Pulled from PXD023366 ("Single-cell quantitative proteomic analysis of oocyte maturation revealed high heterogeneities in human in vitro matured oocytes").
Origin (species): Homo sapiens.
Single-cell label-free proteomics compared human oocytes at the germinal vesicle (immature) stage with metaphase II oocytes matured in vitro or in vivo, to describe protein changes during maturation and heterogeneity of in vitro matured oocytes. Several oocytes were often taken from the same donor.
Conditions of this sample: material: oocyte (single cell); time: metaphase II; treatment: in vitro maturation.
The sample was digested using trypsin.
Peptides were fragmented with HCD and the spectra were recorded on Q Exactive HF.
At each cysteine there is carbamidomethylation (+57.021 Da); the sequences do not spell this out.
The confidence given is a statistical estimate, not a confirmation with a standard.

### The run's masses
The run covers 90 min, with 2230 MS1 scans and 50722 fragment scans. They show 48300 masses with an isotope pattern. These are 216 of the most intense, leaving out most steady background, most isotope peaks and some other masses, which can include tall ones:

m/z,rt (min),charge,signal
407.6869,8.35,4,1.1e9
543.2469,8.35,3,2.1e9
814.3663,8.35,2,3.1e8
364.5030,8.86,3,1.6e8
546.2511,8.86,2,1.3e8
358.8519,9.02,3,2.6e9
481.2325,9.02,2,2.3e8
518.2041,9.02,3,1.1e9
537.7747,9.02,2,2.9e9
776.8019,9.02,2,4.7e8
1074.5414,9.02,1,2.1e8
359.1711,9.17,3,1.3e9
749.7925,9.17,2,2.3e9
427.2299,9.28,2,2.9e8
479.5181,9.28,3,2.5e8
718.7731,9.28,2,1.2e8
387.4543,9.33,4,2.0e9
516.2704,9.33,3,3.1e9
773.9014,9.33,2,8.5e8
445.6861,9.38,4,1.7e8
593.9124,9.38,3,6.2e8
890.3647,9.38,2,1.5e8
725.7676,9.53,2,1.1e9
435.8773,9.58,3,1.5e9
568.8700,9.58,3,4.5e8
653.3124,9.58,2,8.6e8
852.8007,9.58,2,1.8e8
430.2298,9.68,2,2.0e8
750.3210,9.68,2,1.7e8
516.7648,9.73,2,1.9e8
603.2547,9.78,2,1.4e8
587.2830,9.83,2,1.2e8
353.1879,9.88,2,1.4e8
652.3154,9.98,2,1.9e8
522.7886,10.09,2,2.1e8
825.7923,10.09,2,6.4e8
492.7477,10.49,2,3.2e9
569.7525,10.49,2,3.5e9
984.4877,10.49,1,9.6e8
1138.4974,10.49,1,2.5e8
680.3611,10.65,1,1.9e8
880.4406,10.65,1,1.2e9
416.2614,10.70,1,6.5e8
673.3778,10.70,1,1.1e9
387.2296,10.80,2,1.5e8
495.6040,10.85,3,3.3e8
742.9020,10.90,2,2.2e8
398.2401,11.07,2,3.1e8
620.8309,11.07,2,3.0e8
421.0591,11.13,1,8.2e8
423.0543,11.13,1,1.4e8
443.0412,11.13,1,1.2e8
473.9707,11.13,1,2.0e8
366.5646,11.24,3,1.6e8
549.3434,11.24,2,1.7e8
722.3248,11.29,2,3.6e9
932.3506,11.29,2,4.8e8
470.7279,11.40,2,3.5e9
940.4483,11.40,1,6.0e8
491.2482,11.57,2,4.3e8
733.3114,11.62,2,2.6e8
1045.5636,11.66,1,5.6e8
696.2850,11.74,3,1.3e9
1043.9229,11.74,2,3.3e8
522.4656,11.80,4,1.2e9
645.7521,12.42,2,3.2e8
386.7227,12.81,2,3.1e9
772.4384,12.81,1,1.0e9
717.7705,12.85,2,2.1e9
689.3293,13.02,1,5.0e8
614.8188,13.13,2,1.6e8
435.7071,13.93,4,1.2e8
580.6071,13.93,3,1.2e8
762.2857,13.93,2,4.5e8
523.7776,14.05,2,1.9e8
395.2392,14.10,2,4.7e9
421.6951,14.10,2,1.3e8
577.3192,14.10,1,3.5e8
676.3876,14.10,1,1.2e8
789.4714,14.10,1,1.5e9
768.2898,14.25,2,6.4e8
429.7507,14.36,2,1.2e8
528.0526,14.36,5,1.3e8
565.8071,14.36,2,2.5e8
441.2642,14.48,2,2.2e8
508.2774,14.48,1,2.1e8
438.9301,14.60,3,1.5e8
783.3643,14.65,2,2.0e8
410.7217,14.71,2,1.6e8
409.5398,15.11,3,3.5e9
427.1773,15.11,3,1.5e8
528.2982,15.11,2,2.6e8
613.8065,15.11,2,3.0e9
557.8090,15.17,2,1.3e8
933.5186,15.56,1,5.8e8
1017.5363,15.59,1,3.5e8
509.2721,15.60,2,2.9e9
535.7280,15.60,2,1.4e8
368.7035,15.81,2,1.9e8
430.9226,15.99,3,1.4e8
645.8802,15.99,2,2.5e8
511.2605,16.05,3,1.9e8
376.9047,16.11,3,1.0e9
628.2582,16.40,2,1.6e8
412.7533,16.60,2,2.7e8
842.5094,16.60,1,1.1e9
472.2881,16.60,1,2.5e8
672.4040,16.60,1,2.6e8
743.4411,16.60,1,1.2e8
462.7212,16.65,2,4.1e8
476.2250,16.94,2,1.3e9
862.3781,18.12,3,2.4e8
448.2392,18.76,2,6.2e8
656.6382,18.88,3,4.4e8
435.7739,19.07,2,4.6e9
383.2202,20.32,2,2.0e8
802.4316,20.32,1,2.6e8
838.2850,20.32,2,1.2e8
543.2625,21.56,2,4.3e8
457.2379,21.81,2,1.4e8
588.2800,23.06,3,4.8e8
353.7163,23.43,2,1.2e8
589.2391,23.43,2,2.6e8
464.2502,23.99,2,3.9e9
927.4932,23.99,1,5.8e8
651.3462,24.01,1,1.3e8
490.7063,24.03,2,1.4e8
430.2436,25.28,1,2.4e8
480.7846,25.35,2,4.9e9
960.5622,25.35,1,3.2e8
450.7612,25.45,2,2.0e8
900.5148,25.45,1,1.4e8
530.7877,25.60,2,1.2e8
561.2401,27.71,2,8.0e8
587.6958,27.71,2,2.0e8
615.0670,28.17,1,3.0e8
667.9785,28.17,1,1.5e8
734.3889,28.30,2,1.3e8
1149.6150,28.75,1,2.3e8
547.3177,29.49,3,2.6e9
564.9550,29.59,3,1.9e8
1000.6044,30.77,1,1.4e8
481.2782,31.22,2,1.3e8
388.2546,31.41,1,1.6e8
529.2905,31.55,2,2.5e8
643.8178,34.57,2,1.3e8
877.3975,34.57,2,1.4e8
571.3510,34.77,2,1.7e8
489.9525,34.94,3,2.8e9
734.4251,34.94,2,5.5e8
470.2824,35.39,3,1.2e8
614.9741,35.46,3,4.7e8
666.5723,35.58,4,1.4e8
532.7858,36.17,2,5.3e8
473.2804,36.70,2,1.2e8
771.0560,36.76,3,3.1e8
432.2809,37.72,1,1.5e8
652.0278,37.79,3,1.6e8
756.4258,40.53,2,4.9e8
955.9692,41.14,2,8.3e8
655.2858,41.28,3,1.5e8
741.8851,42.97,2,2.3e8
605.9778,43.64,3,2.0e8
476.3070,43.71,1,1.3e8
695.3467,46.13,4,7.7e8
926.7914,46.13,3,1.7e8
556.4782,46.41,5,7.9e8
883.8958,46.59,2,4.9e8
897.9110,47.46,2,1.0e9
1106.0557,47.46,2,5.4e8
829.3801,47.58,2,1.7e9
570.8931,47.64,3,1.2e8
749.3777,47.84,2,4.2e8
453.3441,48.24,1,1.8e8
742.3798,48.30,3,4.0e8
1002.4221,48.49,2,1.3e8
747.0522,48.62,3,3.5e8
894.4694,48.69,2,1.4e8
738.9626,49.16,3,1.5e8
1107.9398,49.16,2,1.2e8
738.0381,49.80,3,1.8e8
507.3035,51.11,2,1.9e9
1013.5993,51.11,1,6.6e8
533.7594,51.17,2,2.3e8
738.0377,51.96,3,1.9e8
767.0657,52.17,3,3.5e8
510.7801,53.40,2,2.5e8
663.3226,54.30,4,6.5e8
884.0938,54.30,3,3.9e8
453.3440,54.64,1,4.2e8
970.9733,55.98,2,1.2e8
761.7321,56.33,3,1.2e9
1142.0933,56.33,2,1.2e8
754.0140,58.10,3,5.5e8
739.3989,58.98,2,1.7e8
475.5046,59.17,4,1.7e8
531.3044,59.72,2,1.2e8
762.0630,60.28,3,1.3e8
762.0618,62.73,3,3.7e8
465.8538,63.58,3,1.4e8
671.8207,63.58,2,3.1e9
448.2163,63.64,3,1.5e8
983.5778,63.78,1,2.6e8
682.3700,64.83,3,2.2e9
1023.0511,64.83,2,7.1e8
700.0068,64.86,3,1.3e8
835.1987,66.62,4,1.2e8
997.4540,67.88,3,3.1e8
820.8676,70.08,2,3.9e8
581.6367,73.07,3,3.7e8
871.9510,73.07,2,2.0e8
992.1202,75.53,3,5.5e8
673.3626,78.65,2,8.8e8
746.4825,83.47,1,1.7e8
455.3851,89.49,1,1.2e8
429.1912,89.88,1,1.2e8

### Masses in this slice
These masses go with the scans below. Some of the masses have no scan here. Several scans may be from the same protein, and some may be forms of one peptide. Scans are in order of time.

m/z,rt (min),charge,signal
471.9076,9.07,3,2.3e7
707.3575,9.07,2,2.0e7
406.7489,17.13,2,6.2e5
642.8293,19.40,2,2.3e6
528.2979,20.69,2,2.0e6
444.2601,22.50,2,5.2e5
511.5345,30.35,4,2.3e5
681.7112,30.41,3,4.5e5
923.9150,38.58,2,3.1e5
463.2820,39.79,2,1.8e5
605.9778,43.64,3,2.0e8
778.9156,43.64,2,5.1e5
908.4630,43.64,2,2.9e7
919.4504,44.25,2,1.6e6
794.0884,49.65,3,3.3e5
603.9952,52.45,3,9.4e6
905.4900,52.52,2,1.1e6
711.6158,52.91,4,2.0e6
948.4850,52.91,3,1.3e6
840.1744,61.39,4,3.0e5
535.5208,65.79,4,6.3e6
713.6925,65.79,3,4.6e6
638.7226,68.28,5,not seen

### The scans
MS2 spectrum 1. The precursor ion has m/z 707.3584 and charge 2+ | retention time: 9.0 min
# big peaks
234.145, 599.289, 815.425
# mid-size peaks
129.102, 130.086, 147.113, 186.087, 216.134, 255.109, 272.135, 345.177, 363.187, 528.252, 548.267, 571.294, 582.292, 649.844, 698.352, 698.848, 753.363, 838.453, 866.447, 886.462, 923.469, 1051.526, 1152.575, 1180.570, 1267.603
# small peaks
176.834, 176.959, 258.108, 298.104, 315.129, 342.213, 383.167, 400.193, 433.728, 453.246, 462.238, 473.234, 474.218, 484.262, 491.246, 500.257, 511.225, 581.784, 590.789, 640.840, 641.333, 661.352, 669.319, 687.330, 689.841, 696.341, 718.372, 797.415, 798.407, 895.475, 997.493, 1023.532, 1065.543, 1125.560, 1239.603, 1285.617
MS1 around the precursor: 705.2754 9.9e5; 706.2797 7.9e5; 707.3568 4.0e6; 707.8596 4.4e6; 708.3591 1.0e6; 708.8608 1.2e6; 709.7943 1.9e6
Likeliest peptide: DRQQAPGLGQESK [confident]
Peak labels: 599.289 is b5, 234.145 is y2, 815.425 is y8, 649.844 is y12^2+, 698.848 is precursor-NH3^2+, 866.447 is b8, 1180.570 is b11, 129.102 is y1-H2O, 571.294 is a5, 548.267 is y5, 528.252 is b4, 147.113 is y1, 1051.526 is b10, 345.177 is y3-H2O, 923.469 is b9, 698.352 is precursor-H2O^2+, 838.453 is a8, 130.086 is y1-NH3, 753.363 is b7, 1152.575 is a11, 363.187 is y3, 216.134 is y2-H2O, 886.462 is y9, 272.135 is b2, 255.109 is b2-NH3, 1267.603 is b12, 186.087 is int. GQ, 797.415 is y8-H2O, 453.246 is int. PGLGQ, 433.728 is b8^2+, 1023.532 is a10, 718.372 is y7, 400.193 is b3, 661.352 is y6, 590.789 is b11^2+, 641.333 is y12-NH3^2+, 315.129 is int. GQE, 491.246 is y4, 500.257 is a4, 462.238 is b9^2+, 474.218 is y4-NH3, 1239.603 is a12, 696.341 is b6, 383.167 is b3-NH3, 484.262 is int. RQQA, 511.225 is b4-NH3, 473.234 is y4-H2O, 640.840 is y12-H2O^2+, 581.784 is b11-H2O^2+, 1125.560 is y11-NH3, 258.108 is int. QE, 895.475 is a9, 997.493 is y10-NH3

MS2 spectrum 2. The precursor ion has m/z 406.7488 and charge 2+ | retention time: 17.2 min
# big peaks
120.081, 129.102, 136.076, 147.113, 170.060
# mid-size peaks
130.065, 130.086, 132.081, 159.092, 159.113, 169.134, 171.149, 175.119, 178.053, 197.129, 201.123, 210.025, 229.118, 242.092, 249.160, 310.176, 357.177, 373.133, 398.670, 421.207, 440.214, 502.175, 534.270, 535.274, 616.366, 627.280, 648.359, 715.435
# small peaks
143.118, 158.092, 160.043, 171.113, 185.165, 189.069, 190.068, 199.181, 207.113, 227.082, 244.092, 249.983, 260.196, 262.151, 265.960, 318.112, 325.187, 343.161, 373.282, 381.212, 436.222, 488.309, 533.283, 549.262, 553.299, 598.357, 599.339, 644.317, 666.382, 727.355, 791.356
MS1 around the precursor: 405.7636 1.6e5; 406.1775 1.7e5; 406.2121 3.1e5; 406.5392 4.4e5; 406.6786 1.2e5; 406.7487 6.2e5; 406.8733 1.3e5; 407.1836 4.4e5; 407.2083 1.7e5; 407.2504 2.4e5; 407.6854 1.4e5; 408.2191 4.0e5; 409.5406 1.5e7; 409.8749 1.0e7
Likeliest peptide: PVQDLIK [probable]
Peak labels: 147.113 is y1, 129.102 is y1-H2O, 130.086 is y1-NH3, 169.134 is a2, 715.435 is y6, 440.214 is b4, 616.366 is y5, 197.129 is b2, 357.177 is int. QDL, 260.196 is y2, 325.187 is b3, 553.299 is b5, 599.339 is y5-NH3, 488.309 is y4, 598.357 is y5-H2O, 343.161 is int. VQD, 373.282 is y3, 666.382 is b6

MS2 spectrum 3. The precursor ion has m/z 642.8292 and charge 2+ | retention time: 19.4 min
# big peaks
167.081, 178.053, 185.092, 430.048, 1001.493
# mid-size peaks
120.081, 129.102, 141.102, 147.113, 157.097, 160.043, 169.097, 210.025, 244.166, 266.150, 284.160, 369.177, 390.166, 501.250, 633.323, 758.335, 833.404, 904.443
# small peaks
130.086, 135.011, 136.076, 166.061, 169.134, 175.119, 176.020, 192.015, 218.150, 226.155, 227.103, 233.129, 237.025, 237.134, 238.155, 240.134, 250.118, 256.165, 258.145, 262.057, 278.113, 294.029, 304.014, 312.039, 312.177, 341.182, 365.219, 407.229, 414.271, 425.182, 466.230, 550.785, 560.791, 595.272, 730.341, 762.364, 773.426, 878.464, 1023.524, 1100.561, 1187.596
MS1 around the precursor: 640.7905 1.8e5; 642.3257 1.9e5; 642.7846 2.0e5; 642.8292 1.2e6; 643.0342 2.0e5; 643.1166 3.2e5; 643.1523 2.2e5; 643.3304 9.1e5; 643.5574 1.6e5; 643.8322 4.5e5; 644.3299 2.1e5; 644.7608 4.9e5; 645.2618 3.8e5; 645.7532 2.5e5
Likeliest peptide: PSVPAAEPEYPK [confident]
Peak labels: 1001.493 is y9, 167.081 is b2-H2O, 185.092 is b2, 266.150 is b3-H2O, 633.323 is y5, 501.250 is y9^2+, 369.177 is int. PAAE, 244.166 is y2, 169.097 is int. PA, 129.102 is y1-H2O, 284.160 is b3, 147.113 is y1, 141.102 is int. PA-CO, 833.404 is y7, 157.097 is a2, 904.443 is y8, 390.166 is int. PEY, 136.076 is imm Y, 130.086 is y1-NH3, 407.229 is y3, 595.272 is int. PAAEPE, 240.134 is int. PAA, 1187.596 is y11, 762.364 is y6, 227.103 is int. EP, 1100.561 is y10, 226.155 is y2-H2O, 256.165 is a3, 550.785 is y10^2+, 466.230 is int. PAAEP

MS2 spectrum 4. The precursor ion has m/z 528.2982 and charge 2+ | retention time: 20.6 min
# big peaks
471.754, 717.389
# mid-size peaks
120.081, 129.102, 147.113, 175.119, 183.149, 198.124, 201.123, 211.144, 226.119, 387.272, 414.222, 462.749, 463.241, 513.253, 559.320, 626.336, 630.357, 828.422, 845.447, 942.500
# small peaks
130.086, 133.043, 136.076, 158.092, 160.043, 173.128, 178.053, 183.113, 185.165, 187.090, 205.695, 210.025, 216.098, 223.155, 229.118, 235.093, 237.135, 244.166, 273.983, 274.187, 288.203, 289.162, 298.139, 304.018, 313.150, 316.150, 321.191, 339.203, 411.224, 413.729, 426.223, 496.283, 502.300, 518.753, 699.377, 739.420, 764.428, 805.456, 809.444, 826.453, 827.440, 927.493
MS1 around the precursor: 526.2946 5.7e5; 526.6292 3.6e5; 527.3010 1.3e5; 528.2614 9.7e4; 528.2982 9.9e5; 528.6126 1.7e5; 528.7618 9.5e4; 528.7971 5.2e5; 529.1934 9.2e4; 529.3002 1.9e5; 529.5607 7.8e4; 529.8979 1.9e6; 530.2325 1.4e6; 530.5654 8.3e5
Likeliest peptide: LPQSAGDLVR [confident]
Peak labels: 717.389 is y7, 471.754 is y9^2+, 845.447 is y8, 226.119 is int. PQ, 175.119 is y1, 463.241 is y9-NH3^2+, 630.357 is y6, 387.272 is y3, 559.320 is y5, 828.422 is y8-NH3, 414.222 is y8-H2O^2+, 183.149 is a2, 942.500 is y9, 462.749 is y9-H2O^2+, 211.144 is b2, 198.124 is int. PQ-CO, 827.440 is y8-H2O, 313.150 is int. PQS, 339.203 is b3, 321.191 is b3-H2O, 216.098 is int. QS, 274.187 is y2, 158.092 is y1-NH3, 699.377 is y7-H2O, 502.300 is y4
Apparently also in the isolation window: DLSLLSHGGR, 2+, precursor 527.79. Ions: 229.118 is b2, 289.162 is y3, 316.150 is b3, 426.223 is y4, 513.253 is y5, 626.336 is y6, 739.420 is y7, 826.453 is y8

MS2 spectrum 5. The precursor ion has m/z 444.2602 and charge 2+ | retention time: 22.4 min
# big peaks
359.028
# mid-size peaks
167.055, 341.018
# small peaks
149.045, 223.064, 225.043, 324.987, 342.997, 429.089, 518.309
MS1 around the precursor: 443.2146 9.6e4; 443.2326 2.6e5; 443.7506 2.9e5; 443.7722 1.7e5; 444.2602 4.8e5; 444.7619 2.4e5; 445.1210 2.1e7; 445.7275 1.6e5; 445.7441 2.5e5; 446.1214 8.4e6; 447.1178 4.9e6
Likeliest peptide: QQIPVFR [possible]
Peak labels: 518.309 is y4

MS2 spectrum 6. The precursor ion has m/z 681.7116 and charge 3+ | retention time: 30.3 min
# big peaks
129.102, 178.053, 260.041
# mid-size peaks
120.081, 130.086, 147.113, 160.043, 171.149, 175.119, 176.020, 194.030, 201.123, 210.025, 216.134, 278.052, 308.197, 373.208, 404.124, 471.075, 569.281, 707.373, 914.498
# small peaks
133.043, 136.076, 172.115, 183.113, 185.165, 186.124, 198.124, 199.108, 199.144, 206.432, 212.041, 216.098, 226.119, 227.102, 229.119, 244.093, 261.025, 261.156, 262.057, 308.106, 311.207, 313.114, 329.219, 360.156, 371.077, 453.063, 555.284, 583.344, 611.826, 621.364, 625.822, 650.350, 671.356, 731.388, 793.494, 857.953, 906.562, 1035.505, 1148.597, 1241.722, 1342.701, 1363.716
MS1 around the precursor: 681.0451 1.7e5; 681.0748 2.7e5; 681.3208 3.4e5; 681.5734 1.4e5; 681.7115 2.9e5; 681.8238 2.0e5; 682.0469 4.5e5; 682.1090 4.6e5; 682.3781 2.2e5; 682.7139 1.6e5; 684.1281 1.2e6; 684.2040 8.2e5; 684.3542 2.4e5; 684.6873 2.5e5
Likeliest peptide: SKLEESQPTHLIPPLPEK [confident]
Peak labels: 129.102 is y1-H2O, 373.208 is y3, 216.134 is b2, 147.113 is y1, 130.086 is y1-NH3, 569.281 is b10^2+, 308.197 is int. IPP, 914.498 is y16^2+, 625.822 is b11^2+, 311.207 is b3-H2O, 199.108 is b2-NH3, 1363.716 is b12, 329.219 is b3, 198.124 is b2-H2O, 1241.722 is y11, 857.953 is y15^2+, 906.562 is y8, 583.344 is y5, 621.364 is y11^2+

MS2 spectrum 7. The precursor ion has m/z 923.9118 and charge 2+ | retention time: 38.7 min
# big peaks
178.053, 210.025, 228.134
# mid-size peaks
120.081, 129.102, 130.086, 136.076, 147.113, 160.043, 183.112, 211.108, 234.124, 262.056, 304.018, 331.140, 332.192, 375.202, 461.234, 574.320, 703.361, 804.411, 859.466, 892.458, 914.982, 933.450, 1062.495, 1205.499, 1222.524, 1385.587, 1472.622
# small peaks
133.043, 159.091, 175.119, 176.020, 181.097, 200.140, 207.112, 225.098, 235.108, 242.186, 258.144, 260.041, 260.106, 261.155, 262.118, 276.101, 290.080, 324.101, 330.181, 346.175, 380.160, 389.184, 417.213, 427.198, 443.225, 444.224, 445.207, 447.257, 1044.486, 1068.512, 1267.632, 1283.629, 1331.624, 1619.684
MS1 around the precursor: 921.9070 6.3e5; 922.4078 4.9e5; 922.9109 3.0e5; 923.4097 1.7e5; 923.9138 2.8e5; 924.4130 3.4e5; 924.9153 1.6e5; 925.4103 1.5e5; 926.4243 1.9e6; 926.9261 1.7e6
Likeliest peptide: LNFSYCEETEIEGQK [confident]
Peak labels: 228.134 is b2, 1222.524 is y10, 461.234 is y4, 120.081 is imm F, 129.102 is y1-H2O, 136.076 is imm Y, 804.411 is y7, 1385.587 is y11, 332.192 is y3, 1062.495 is y9, 1472.622 is y12, 933.450 is y8, 147.113 is y1, 574.320 is y5, 375.202 is b3, 234.124 is int. NF-CO, 130.086 is y1-NH3, 211.108 is b2-NH3, 703.361 is y6, 1205.499 is y10-NH3, 262.118 is int. NF, 444.224 is b4-H2O, 200.140 is a2, 1619.684 is y13, 235.108 is int. FS, 445.207 is b4-NH3, 443.225 is y4-H2O, 207.112 is int. FS-CO, 290.080 is int. CE, 133.043 is imm C(cam), 324.101 is int. YC, 258.144 is y2-NH3, 1044.486 is y9-H2O

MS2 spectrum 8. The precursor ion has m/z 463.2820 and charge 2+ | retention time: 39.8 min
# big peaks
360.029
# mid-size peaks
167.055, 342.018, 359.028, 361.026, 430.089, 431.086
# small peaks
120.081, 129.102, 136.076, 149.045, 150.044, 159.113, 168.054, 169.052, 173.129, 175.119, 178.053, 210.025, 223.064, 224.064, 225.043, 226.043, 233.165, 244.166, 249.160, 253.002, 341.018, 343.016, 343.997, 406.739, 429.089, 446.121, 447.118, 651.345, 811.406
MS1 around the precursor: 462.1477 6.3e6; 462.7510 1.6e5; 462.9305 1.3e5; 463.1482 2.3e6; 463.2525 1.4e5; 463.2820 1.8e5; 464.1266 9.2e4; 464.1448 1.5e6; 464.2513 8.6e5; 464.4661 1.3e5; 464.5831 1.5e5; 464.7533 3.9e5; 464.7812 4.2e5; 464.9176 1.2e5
Likeliest peptide: LPMNLLPK [probable]
Peak labels: 129.102 is y1-H2O, 244.166 is y2, 406.739 is y7^2+

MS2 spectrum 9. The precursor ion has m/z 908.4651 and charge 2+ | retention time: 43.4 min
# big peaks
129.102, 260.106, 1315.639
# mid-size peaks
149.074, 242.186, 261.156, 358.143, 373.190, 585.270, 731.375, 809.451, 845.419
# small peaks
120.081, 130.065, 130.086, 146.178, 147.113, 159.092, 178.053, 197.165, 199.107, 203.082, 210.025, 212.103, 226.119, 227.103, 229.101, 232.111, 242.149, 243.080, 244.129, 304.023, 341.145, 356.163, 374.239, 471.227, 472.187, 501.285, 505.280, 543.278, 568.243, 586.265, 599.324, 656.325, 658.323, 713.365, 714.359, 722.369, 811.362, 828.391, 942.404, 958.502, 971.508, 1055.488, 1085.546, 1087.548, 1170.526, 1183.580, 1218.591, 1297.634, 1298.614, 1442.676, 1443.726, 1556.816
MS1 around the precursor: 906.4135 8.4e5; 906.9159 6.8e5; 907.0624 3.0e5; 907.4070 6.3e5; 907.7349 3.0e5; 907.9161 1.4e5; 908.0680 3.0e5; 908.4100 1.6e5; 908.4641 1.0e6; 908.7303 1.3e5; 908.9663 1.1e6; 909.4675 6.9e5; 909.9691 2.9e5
Likeliest peptide: MQLKPMEINPEMLNK [confident]
Peak labels: 260.106 is b2, 1315.639 is y11, 129.102 is y1-H2O, 242.186 is int. LK, 373.190 is b3, 731.375 is y6, 261.156 is y2, 585.270 is int. PMEIN, 845.419 is y7, 358.143 is int. PME, 1085.546 is b9, 243.080 is b2-NH3, 722.369 is y12^2+, 147.113 is y1, 374.239 is y3, 505.280 is y4, 227.103 is int. PE, 471.227 is int. PMEI, 1443.726 is y12, 1298.614 is y11-NH3, 1087.548 is y9, 244.129 is y2-NH3, 130.086 is y1-NH3, 658.323 is y11^2+, 958.502 is y8, 713.365 is y6-H2O, 242.149 is int. QL, 472.187 is int. NPEM, 971.508 is b8, 1556.816 is y13, 1297.634 is y11-H2O, 212.103 is int. NP, 656.325 is b11^2+, 341.145 is int. NPE, 356.163 is b3-NH3, 1442.676 is b12, 828.391 is y7-NH3, 1218.591 is y10, 543.278 is b9^2+, 199.107 is int. PE-CO, 501.285 is b4, 232.111 is a2, 229.101 is int. PM

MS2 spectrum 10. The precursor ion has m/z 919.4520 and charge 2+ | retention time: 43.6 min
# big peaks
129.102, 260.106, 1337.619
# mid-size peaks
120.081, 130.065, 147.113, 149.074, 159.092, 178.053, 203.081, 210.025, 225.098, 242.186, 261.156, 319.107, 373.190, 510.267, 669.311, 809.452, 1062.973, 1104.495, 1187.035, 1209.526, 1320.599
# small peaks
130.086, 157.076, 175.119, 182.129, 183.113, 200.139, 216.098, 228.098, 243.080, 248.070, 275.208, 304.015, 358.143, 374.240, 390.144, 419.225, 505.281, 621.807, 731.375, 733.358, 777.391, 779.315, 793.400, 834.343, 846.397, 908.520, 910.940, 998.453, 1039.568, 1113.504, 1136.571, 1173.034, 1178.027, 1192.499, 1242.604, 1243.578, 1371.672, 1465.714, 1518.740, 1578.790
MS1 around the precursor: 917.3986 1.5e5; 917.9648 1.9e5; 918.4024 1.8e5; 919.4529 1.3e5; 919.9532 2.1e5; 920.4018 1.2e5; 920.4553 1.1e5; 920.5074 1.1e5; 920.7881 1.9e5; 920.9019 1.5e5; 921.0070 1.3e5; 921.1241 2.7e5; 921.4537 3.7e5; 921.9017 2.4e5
Relative to scan 9, this peptide measures about 21.97 Da heavier. Recurring here: scan 9's b2, b3, y1, y2, y3, y4 and y6. Moved by the same mass, divided by the ion's charge: that scan's y11 to 1337.619, y11^2+ to 669.311, y12 to 1465.714, y12^2+ to 733.358, y13 to 1578.790.
Likeliest peptide: MQLKPMEINPEMLNK with a sodium ion in place of a proton (+21.982 Da); the site is not settled [probable]
Peak labels: 1337.619 is y11, 260.106 is b2, 129.102 is y1-H2O, 373.190 is b3, 261.156 is y2, 1320.599 is y11-NH3, 147.113 is y1, 669.311 is y11^2+, 130.086 is y1-NH3, 243.080 is b2-NH3, 1578.790 is y13, 1465.714 is y12, 733.358 is y12^2+, 731.375 is y6, 374.240 is y3, 910.940 is precursor-NH3^2+, 846.397 is b14^2+, 358.143 is int. PEM, 505.281 is y4

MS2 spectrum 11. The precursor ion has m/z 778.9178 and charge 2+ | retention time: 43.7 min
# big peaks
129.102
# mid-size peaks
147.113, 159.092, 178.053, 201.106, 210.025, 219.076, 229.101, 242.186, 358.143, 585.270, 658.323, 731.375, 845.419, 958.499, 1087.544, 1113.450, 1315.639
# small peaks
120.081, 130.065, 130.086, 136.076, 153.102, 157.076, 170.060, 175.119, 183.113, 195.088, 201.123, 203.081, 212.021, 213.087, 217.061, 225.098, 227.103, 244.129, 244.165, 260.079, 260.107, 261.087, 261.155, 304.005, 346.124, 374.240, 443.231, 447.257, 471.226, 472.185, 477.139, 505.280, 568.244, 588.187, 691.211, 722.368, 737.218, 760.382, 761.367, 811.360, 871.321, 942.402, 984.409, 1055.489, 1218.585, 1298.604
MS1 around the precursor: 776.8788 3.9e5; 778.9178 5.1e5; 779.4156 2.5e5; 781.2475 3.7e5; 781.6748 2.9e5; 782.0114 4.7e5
Compared with scan 9, the neutral mass is about 259.09 Da lighter. The two peak together, so the shorter may have broken off the longer in the ion source. Shared peaks include scan 9's y6, y7, y8, y9, y10, y11, y11^2+ and y12^2+. Moved by the same mass: that scan's b4 to 242.186 (b2 here).
Likeliest peptide: LKPMEINPEMLNK [confident]
Peak labels: 129.102 is y1-H2O, 1315.639 is y11, 658.323 is y11^2+, 731.375 is y6, 358.143 is int. PME, 845.419 is y7, 1087.544 is y9, 242.186 is b2, 585.270 is int. PMEIN, 958.499 is y8, 147.113 is y1, 261.155 is y2, 471.226 is int. PMEI, 1218.585 is y10, 130.086 is y1-NH3, 505.280 is y4, 374.240 is y3, 722.368 is y12^2+, 472.185 is int. NPEM, 244.129 is y2-NH3, 1298.604 is y11-NH3

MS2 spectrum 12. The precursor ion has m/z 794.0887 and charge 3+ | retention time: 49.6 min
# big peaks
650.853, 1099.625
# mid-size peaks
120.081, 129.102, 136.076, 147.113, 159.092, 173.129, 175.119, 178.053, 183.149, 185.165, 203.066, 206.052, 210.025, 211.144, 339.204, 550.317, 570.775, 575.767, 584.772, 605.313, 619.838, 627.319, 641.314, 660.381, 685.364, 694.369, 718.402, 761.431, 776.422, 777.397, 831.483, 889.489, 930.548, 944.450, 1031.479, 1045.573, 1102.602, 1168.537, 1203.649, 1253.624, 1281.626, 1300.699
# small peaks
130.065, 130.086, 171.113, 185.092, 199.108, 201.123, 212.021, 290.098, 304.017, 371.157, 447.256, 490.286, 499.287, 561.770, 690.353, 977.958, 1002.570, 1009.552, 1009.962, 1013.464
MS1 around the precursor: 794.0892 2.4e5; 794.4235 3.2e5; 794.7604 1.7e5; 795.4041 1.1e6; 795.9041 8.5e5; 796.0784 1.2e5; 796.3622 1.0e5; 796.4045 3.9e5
Likeliest peptide: VAEDRFPESHLPIQTPGAFLR [confident]
Peak labels: 1099.625 is y10, 584.772 is b10^2+, 660.381 is y6, 641.314 is b11^2+, 889.489 is y8, 1031.479 is b9, 575.767 is b10-H2O^2+, 694.369 is y18^3+, 1281.626 is b11, 175.119 is y1, 550.317 is y10^2+, 761.431 is y7, 1253.624 is a11, 944.450 is b8, 1168.537 is b10, 120.081 is imm F, 339.204 is int. PIQ, 171.113 is b2, 1013.464 is b9-H2O, 1002.570 is y9

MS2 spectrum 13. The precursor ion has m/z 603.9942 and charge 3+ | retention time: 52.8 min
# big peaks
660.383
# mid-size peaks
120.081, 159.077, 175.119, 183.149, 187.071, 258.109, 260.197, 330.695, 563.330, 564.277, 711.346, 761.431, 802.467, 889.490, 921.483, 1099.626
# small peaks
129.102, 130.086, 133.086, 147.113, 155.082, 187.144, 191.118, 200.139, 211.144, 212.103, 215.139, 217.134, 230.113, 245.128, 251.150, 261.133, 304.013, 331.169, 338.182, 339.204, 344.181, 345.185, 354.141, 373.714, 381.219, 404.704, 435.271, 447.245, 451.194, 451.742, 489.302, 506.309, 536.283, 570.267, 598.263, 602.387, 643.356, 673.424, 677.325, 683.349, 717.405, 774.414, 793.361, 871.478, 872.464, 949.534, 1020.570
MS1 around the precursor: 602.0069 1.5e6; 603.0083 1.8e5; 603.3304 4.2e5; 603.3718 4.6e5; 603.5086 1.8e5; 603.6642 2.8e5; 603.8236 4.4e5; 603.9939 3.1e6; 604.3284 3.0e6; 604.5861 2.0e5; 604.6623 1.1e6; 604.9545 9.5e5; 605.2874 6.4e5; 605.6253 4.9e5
Compared with scan 12, this peptide measures about 570.28 Da lighter. Recurring here: scan 12's y1, y6, y7, y8 and y10. Shifted by that mass: that scan's b10 to 598.263 (b5 here), b11 to 711.346 (b6 here).
Likeliest peptide: FPESHLPIQTPGAFLR [confident]
Peak labels: 660.383 is y6, 120.081 is imm F, 330.695 is y6^2+, 711.346 is b6, 761.431 is y7, 563.330 is y5, 564.277 is int. PESHL, 889.490 is y8, 183.149 is int. LP-CO, 1099.626 is y10, 921.483 is b8, 175.119 is y1, 404.704 is b7^2+, 683.349 is a6, 872.464 is y8-NH3, 598.263 is b5, 774.414 is y14-H2O^2+, 354.141 is int. ESH, 338.182 is int. SHL, 339.204 is int. PIQ, 212.103 is int. QT-H2O, 211.144 is int. LP, 251.150 is int. HL, 451.194 is int. PESH, 570.267 is a5, 435.271 is y3, 155.082 is int. PG, 871.478 is y8-H2O, 643.356 is y6-NH3, 217.134 is a2, 245.128 is b2, 381.219 is y7^2+, 506.309 is y4, 230.113 is int. QT
Apparently also in the isolation window: DAAFEALGTALK, 2+, precursor 603.82. Ions: 147.113 is y1, 187.071 is b2, 258.109 is b3, 260.197 is y2, 489.302 is y5, 602.387 is y6, 673.424 is y7, 802.467 is y8, 949.534 is y9, 1020.570 is y10

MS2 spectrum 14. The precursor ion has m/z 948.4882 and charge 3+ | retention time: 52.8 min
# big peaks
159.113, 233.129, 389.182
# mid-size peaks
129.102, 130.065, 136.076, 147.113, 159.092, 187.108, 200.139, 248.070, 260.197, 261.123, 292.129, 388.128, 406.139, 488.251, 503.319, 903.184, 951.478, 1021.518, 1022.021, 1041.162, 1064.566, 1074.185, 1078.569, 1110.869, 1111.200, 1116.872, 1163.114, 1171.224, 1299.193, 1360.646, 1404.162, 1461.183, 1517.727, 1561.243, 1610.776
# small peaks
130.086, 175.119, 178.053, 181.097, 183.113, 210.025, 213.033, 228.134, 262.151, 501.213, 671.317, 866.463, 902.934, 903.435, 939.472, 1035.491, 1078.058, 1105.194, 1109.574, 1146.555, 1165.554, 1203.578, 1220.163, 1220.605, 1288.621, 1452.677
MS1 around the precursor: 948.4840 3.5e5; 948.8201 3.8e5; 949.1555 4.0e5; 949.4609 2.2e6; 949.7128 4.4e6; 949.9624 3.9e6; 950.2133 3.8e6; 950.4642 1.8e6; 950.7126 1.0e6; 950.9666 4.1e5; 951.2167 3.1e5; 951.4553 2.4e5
Likeliest peptide: SCGTIGLIHAVANNQDKLGFEDGSVLK [probable]
Peak labels: 1022.021 is y19^2+ isotope, 951.478 is y9, 1163.114 is y22^2+, 1021.518 is y19^2+, 503.319 is y5, 248.070 is b2, 388.128 is b4-H2O, 129.102 is y1-H2O, 406.139 is b4, 1078.569 is y20^2+ isotope, 1064.566 is y10, 260.197 is y2, 147.113 is y1, 671.317 is b7-H2O, 501.213 is b5-H2O, 1078.058 is y20^2+, 1109.574 is b11, 939.472 is b9, 130.086 is y1-NH3

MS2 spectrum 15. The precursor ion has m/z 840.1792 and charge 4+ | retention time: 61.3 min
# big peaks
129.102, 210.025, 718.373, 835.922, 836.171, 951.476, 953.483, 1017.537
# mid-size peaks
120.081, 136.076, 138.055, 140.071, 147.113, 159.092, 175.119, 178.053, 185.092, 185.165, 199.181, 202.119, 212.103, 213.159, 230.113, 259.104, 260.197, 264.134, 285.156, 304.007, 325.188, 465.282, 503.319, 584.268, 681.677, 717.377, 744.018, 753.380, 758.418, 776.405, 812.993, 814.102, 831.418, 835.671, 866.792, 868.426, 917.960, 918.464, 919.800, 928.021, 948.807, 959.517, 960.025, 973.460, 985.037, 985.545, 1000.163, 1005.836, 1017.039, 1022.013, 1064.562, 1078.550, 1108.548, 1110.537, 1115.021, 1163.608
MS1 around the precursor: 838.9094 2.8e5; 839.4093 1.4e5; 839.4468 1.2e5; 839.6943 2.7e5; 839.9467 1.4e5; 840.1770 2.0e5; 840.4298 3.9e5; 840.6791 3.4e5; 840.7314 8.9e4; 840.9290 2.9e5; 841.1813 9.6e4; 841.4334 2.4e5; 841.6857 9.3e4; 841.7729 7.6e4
Compared with scan 14, the neutral mass is about 514.24 Da heavier. Shared peaks include scan 14's y1, y2, y5, y9 and y10.
Likeliest peptide: QTIGNSCGTIGLIHAVANN[Deamidated]QDKLGFEDGSVLK [likely]; QTIGNSCGTIGLIHAVAN[Deamidated]NQDKLGFEDGSVLK [unlikely]
Localization is not certain.
Peak labels for the first candidate: 835.922 is precursor-NH3^4+, 951.476 is y9, 836.171 is precursor-NH3^4+ isotope, 129.102 is y1-H2O, 953.483 is y18^2+, 718.373 is y13^2+, 1064.562 is y10, 230.113 is b2, 1163.608 is y22^2+, 1022.013 is y19^2+, 185.165 is int. VL-CO, 212.103 is b2-H2O, 835.671 is precursor-H2O^4+, 147.113 is y1, 503.319 is y5, 918.464 is y17^2+ isotope, 868.426 is y16^2+, 260.197 is y2, 919.800 is y26^3+, 948.807 is y27^3+, 681.677 is y19^3+, 325.188 is b3-H2O, 202.119 is a2, 917.960 is y17^2+, 285.156 is int. IGN, 259.104 is int. GNS, 1005.836 is y29^3+, 1078.550 is y20^2+, 584.268 is b6-NH3, 120.081 is imm F, 213.159 is int. VL, 753.380 is b15-H2O^2+

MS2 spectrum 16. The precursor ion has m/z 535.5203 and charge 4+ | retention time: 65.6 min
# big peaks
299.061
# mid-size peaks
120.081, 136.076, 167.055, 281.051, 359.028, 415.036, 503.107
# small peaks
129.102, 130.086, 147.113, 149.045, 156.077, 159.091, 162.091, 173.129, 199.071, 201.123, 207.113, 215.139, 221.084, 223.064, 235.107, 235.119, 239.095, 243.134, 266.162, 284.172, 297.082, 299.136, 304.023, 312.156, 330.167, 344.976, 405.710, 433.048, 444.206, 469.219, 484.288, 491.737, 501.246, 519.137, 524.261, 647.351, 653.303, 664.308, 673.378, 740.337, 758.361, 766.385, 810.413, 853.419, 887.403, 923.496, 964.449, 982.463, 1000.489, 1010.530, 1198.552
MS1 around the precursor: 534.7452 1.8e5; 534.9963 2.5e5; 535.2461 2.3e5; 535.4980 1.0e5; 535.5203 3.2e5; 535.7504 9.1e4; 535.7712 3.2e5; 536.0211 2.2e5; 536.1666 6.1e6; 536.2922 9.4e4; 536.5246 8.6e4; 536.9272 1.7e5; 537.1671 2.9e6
Likeliest peptide: FSPHFAAELESIYYSLHK [confident]
Peak labels: 120.081 is imm F, 136.076 is imm Y, 810.413 is y6, 647.351 is y5, 207.113 is a2, 284.172 is y2, 484.288 is y4, 887.403 is b8, 653.303 is int. PHFAAE, 1010.530 is y8, 129.102 is y1-H2O, 147.113 is y1, 235.107 is b2, 266.162 is y2-H2O, 405.710 is y6^2+, 1000.489 is b9, 524.261 is int. PHFAA, 312.156 is int. LES-H2O, 923.496 is y7, 469.219 is b4, 501.246 is int. YSLH, 130.086 is y1-NH3, 758.361 is b7, 1198.552 is b11-H2O, 444.206 is b8^2+, 330.167 is int. LES, 491.737 is b9-H2O^2+

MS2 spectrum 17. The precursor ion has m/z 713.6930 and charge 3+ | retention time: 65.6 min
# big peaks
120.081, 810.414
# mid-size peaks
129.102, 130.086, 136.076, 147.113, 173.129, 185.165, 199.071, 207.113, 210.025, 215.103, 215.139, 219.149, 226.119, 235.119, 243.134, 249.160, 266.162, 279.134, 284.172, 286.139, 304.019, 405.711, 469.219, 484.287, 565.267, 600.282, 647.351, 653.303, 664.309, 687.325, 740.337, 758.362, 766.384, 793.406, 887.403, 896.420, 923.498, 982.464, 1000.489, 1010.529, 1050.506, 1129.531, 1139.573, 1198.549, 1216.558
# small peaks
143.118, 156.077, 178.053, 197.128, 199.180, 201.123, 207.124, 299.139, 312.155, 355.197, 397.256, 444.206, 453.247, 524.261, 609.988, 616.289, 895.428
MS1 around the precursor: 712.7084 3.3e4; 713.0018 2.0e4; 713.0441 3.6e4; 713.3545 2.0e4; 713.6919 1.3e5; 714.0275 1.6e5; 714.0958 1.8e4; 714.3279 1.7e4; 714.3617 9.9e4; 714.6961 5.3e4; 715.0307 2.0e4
The same neutral mass as scan 16, in a different charge state and at about the same time. The peaks in common include that scan's y1, y2, y4, y5, y6, y6^2+, y7 and y8.
Likeliest peptide: FSPHFAAELESIYYSLHK [confident]
Peak labels: 810.414 is y6, 120.081 is imm F, 647.351 is y5, 136.076 is imm Y, 887.403 is b8, 284.172 is y2, 1010.529 is y8, 484.287 is y4, 129.102 is y1-H2O, 1000.489 is b9, 147.113 is y1, 235.119 is int. PH, 173.129 is int. SI-CO, 266.162 is y2-H2O, 1198.549 is b11-H2O, 1139.573 is y9, 923.498 is y7, 243.134 is int. EL, 1216.558 is b11, 207.113 is a2, 758.362 is b7, 215.139 is int. EL-CO, 653.303 is int. PHFAAE, 1129.531 is b10, 405.711 is y6^2+, 130.086 is y1-NH3, 469.219 is b4, 687.325 is b6, 565.267 is b10^2+, 397.256 is y3, 444.206 is b8^2+, 616.289 is b5, 453.247 is y7-H2O^2+, 201.123 is int. SI, 207.124 is int. PH-CO, 524.261 is int. PHFAA

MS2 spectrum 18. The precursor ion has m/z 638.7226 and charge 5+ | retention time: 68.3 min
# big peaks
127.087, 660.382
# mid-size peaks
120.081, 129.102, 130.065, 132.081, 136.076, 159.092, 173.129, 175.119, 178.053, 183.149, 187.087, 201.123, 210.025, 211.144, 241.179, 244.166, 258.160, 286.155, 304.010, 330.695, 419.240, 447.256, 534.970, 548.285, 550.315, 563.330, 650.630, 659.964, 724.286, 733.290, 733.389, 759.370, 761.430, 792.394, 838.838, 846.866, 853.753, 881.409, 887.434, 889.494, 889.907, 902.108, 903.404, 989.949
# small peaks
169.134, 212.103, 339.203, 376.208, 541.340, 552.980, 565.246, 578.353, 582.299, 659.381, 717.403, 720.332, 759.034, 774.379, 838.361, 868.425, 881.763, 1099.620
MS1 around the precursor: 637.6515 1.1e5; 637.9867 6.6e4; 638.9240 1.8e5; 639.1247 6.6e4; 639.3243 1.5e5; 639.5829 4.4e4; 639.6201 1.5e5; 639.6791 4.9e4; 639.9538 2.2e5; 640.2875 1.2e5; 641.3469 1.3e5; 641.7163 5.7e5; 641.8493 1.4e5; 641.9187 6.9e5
Likeliest peptide: VWSLTGQVAEDRFPESHLPIQTPGAFLR with a calcium ion in place of two protons (+37.947 Da) (unlocalised) [possible]
Peak labels: 660.382 is y6, 258.160 is a2, 330.695 is y6^2+, 286.155 is b2, 159.092 is imm W, 120.081 is imm F, 761.430 is y7, 563.330 is y5, 902.108 is y24^3+, 175.119 is y1, 889.494 is y8, 659.964 is b17^3+, 550.315 is y10^2+, 868.425 is y23^3+, 1099.620 is y10, 339.203 is int. PIQ

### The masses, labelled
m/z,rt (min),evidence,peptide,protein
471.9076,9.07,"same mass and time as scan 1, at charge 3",DRQQAPGLGQESK,TLE6
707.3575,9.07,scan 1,DRQQAPGLGQESK,TLE6
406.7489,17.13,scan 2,PVQDLIK,-
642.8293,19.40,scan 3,PSVPAAEPEYPK,AK2
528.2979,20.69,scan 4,LPQSAGDLVR,NTAN1
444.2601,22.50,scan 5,QQIPVFR (uncertain),"NIT2, if the peptide is right"
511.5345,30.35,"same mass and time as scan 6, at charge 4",SKLEESQPTHLIPPLPEK,SNX30
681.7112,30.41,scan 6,SKLEESQPTHLIPPLPEK,SNX30
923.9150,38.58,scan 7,LNFSYCEETEIEGQK,WEE2
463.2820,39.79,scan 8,LPMNLLPK,VCPIP1
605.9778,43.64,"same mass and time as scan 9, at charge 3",MQLKPMEINPEMLNK,UCHL1
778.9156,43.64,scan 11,LKPMEINPEMLNK,UCHL1
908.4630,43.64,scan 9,MQLKPMEINPEMLNK,UCHL1
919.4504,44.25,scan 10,MQLKPMEINPEMLNK with a sodium ion in place of a proton (+21.982 Da); the site is not settled,UCHL1
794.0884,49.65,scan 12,VAEDRFPESHLPIQTPGAFLR,TLE6
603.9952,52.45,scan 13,FPESHLPIQTPGAFLR,TLE6
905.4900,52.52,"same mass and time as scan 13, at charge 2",FPESHLPIQTPGAFLR,TLE6
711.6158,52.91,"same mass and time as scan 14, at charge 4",SCGTIGLIHAVANNQDKLGFEDGSVLK,UCHL1
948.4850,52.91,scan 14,SCGTIGLIHAVANNQDKLGFEDGSVLK,UCHL1
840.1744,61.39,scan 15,QTIGNSCGTIGLIHAVANN[Deamidated]QDKLGFEDGSVLK (site uncertain),UCHL1
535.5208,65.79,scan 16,FSPHFAAELESIYYSLHK,TLE6
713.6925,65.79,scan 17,FSPHFAAELESIYYSLHK,TLE6
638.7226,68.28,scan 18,VWSLTGQVAEDRFPESHLPIQTPGAFLR with a calcium ion in place of two protons (+37.947 Da); the site is not settled (only a guess),"TLE6, if the peptide is right"

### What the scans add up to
- Scans 1, 12, 13, 16 and 17: 4 peptides of Transducin-like enhancer protein 6 (TLE6, Q9H808). These scans cover residues 46-63, 179-191 and 318-338 of its 572 residues. Scan 18 may belong here too.
- Scans 9, 10, 11, 14 and 15: 4 peptides of Ubiquitin carboxyl-terminal hydrolase isozyme L1 (UCHL1, P09936). These scans cover residues 1-15 and 84-115 of its 223 residues.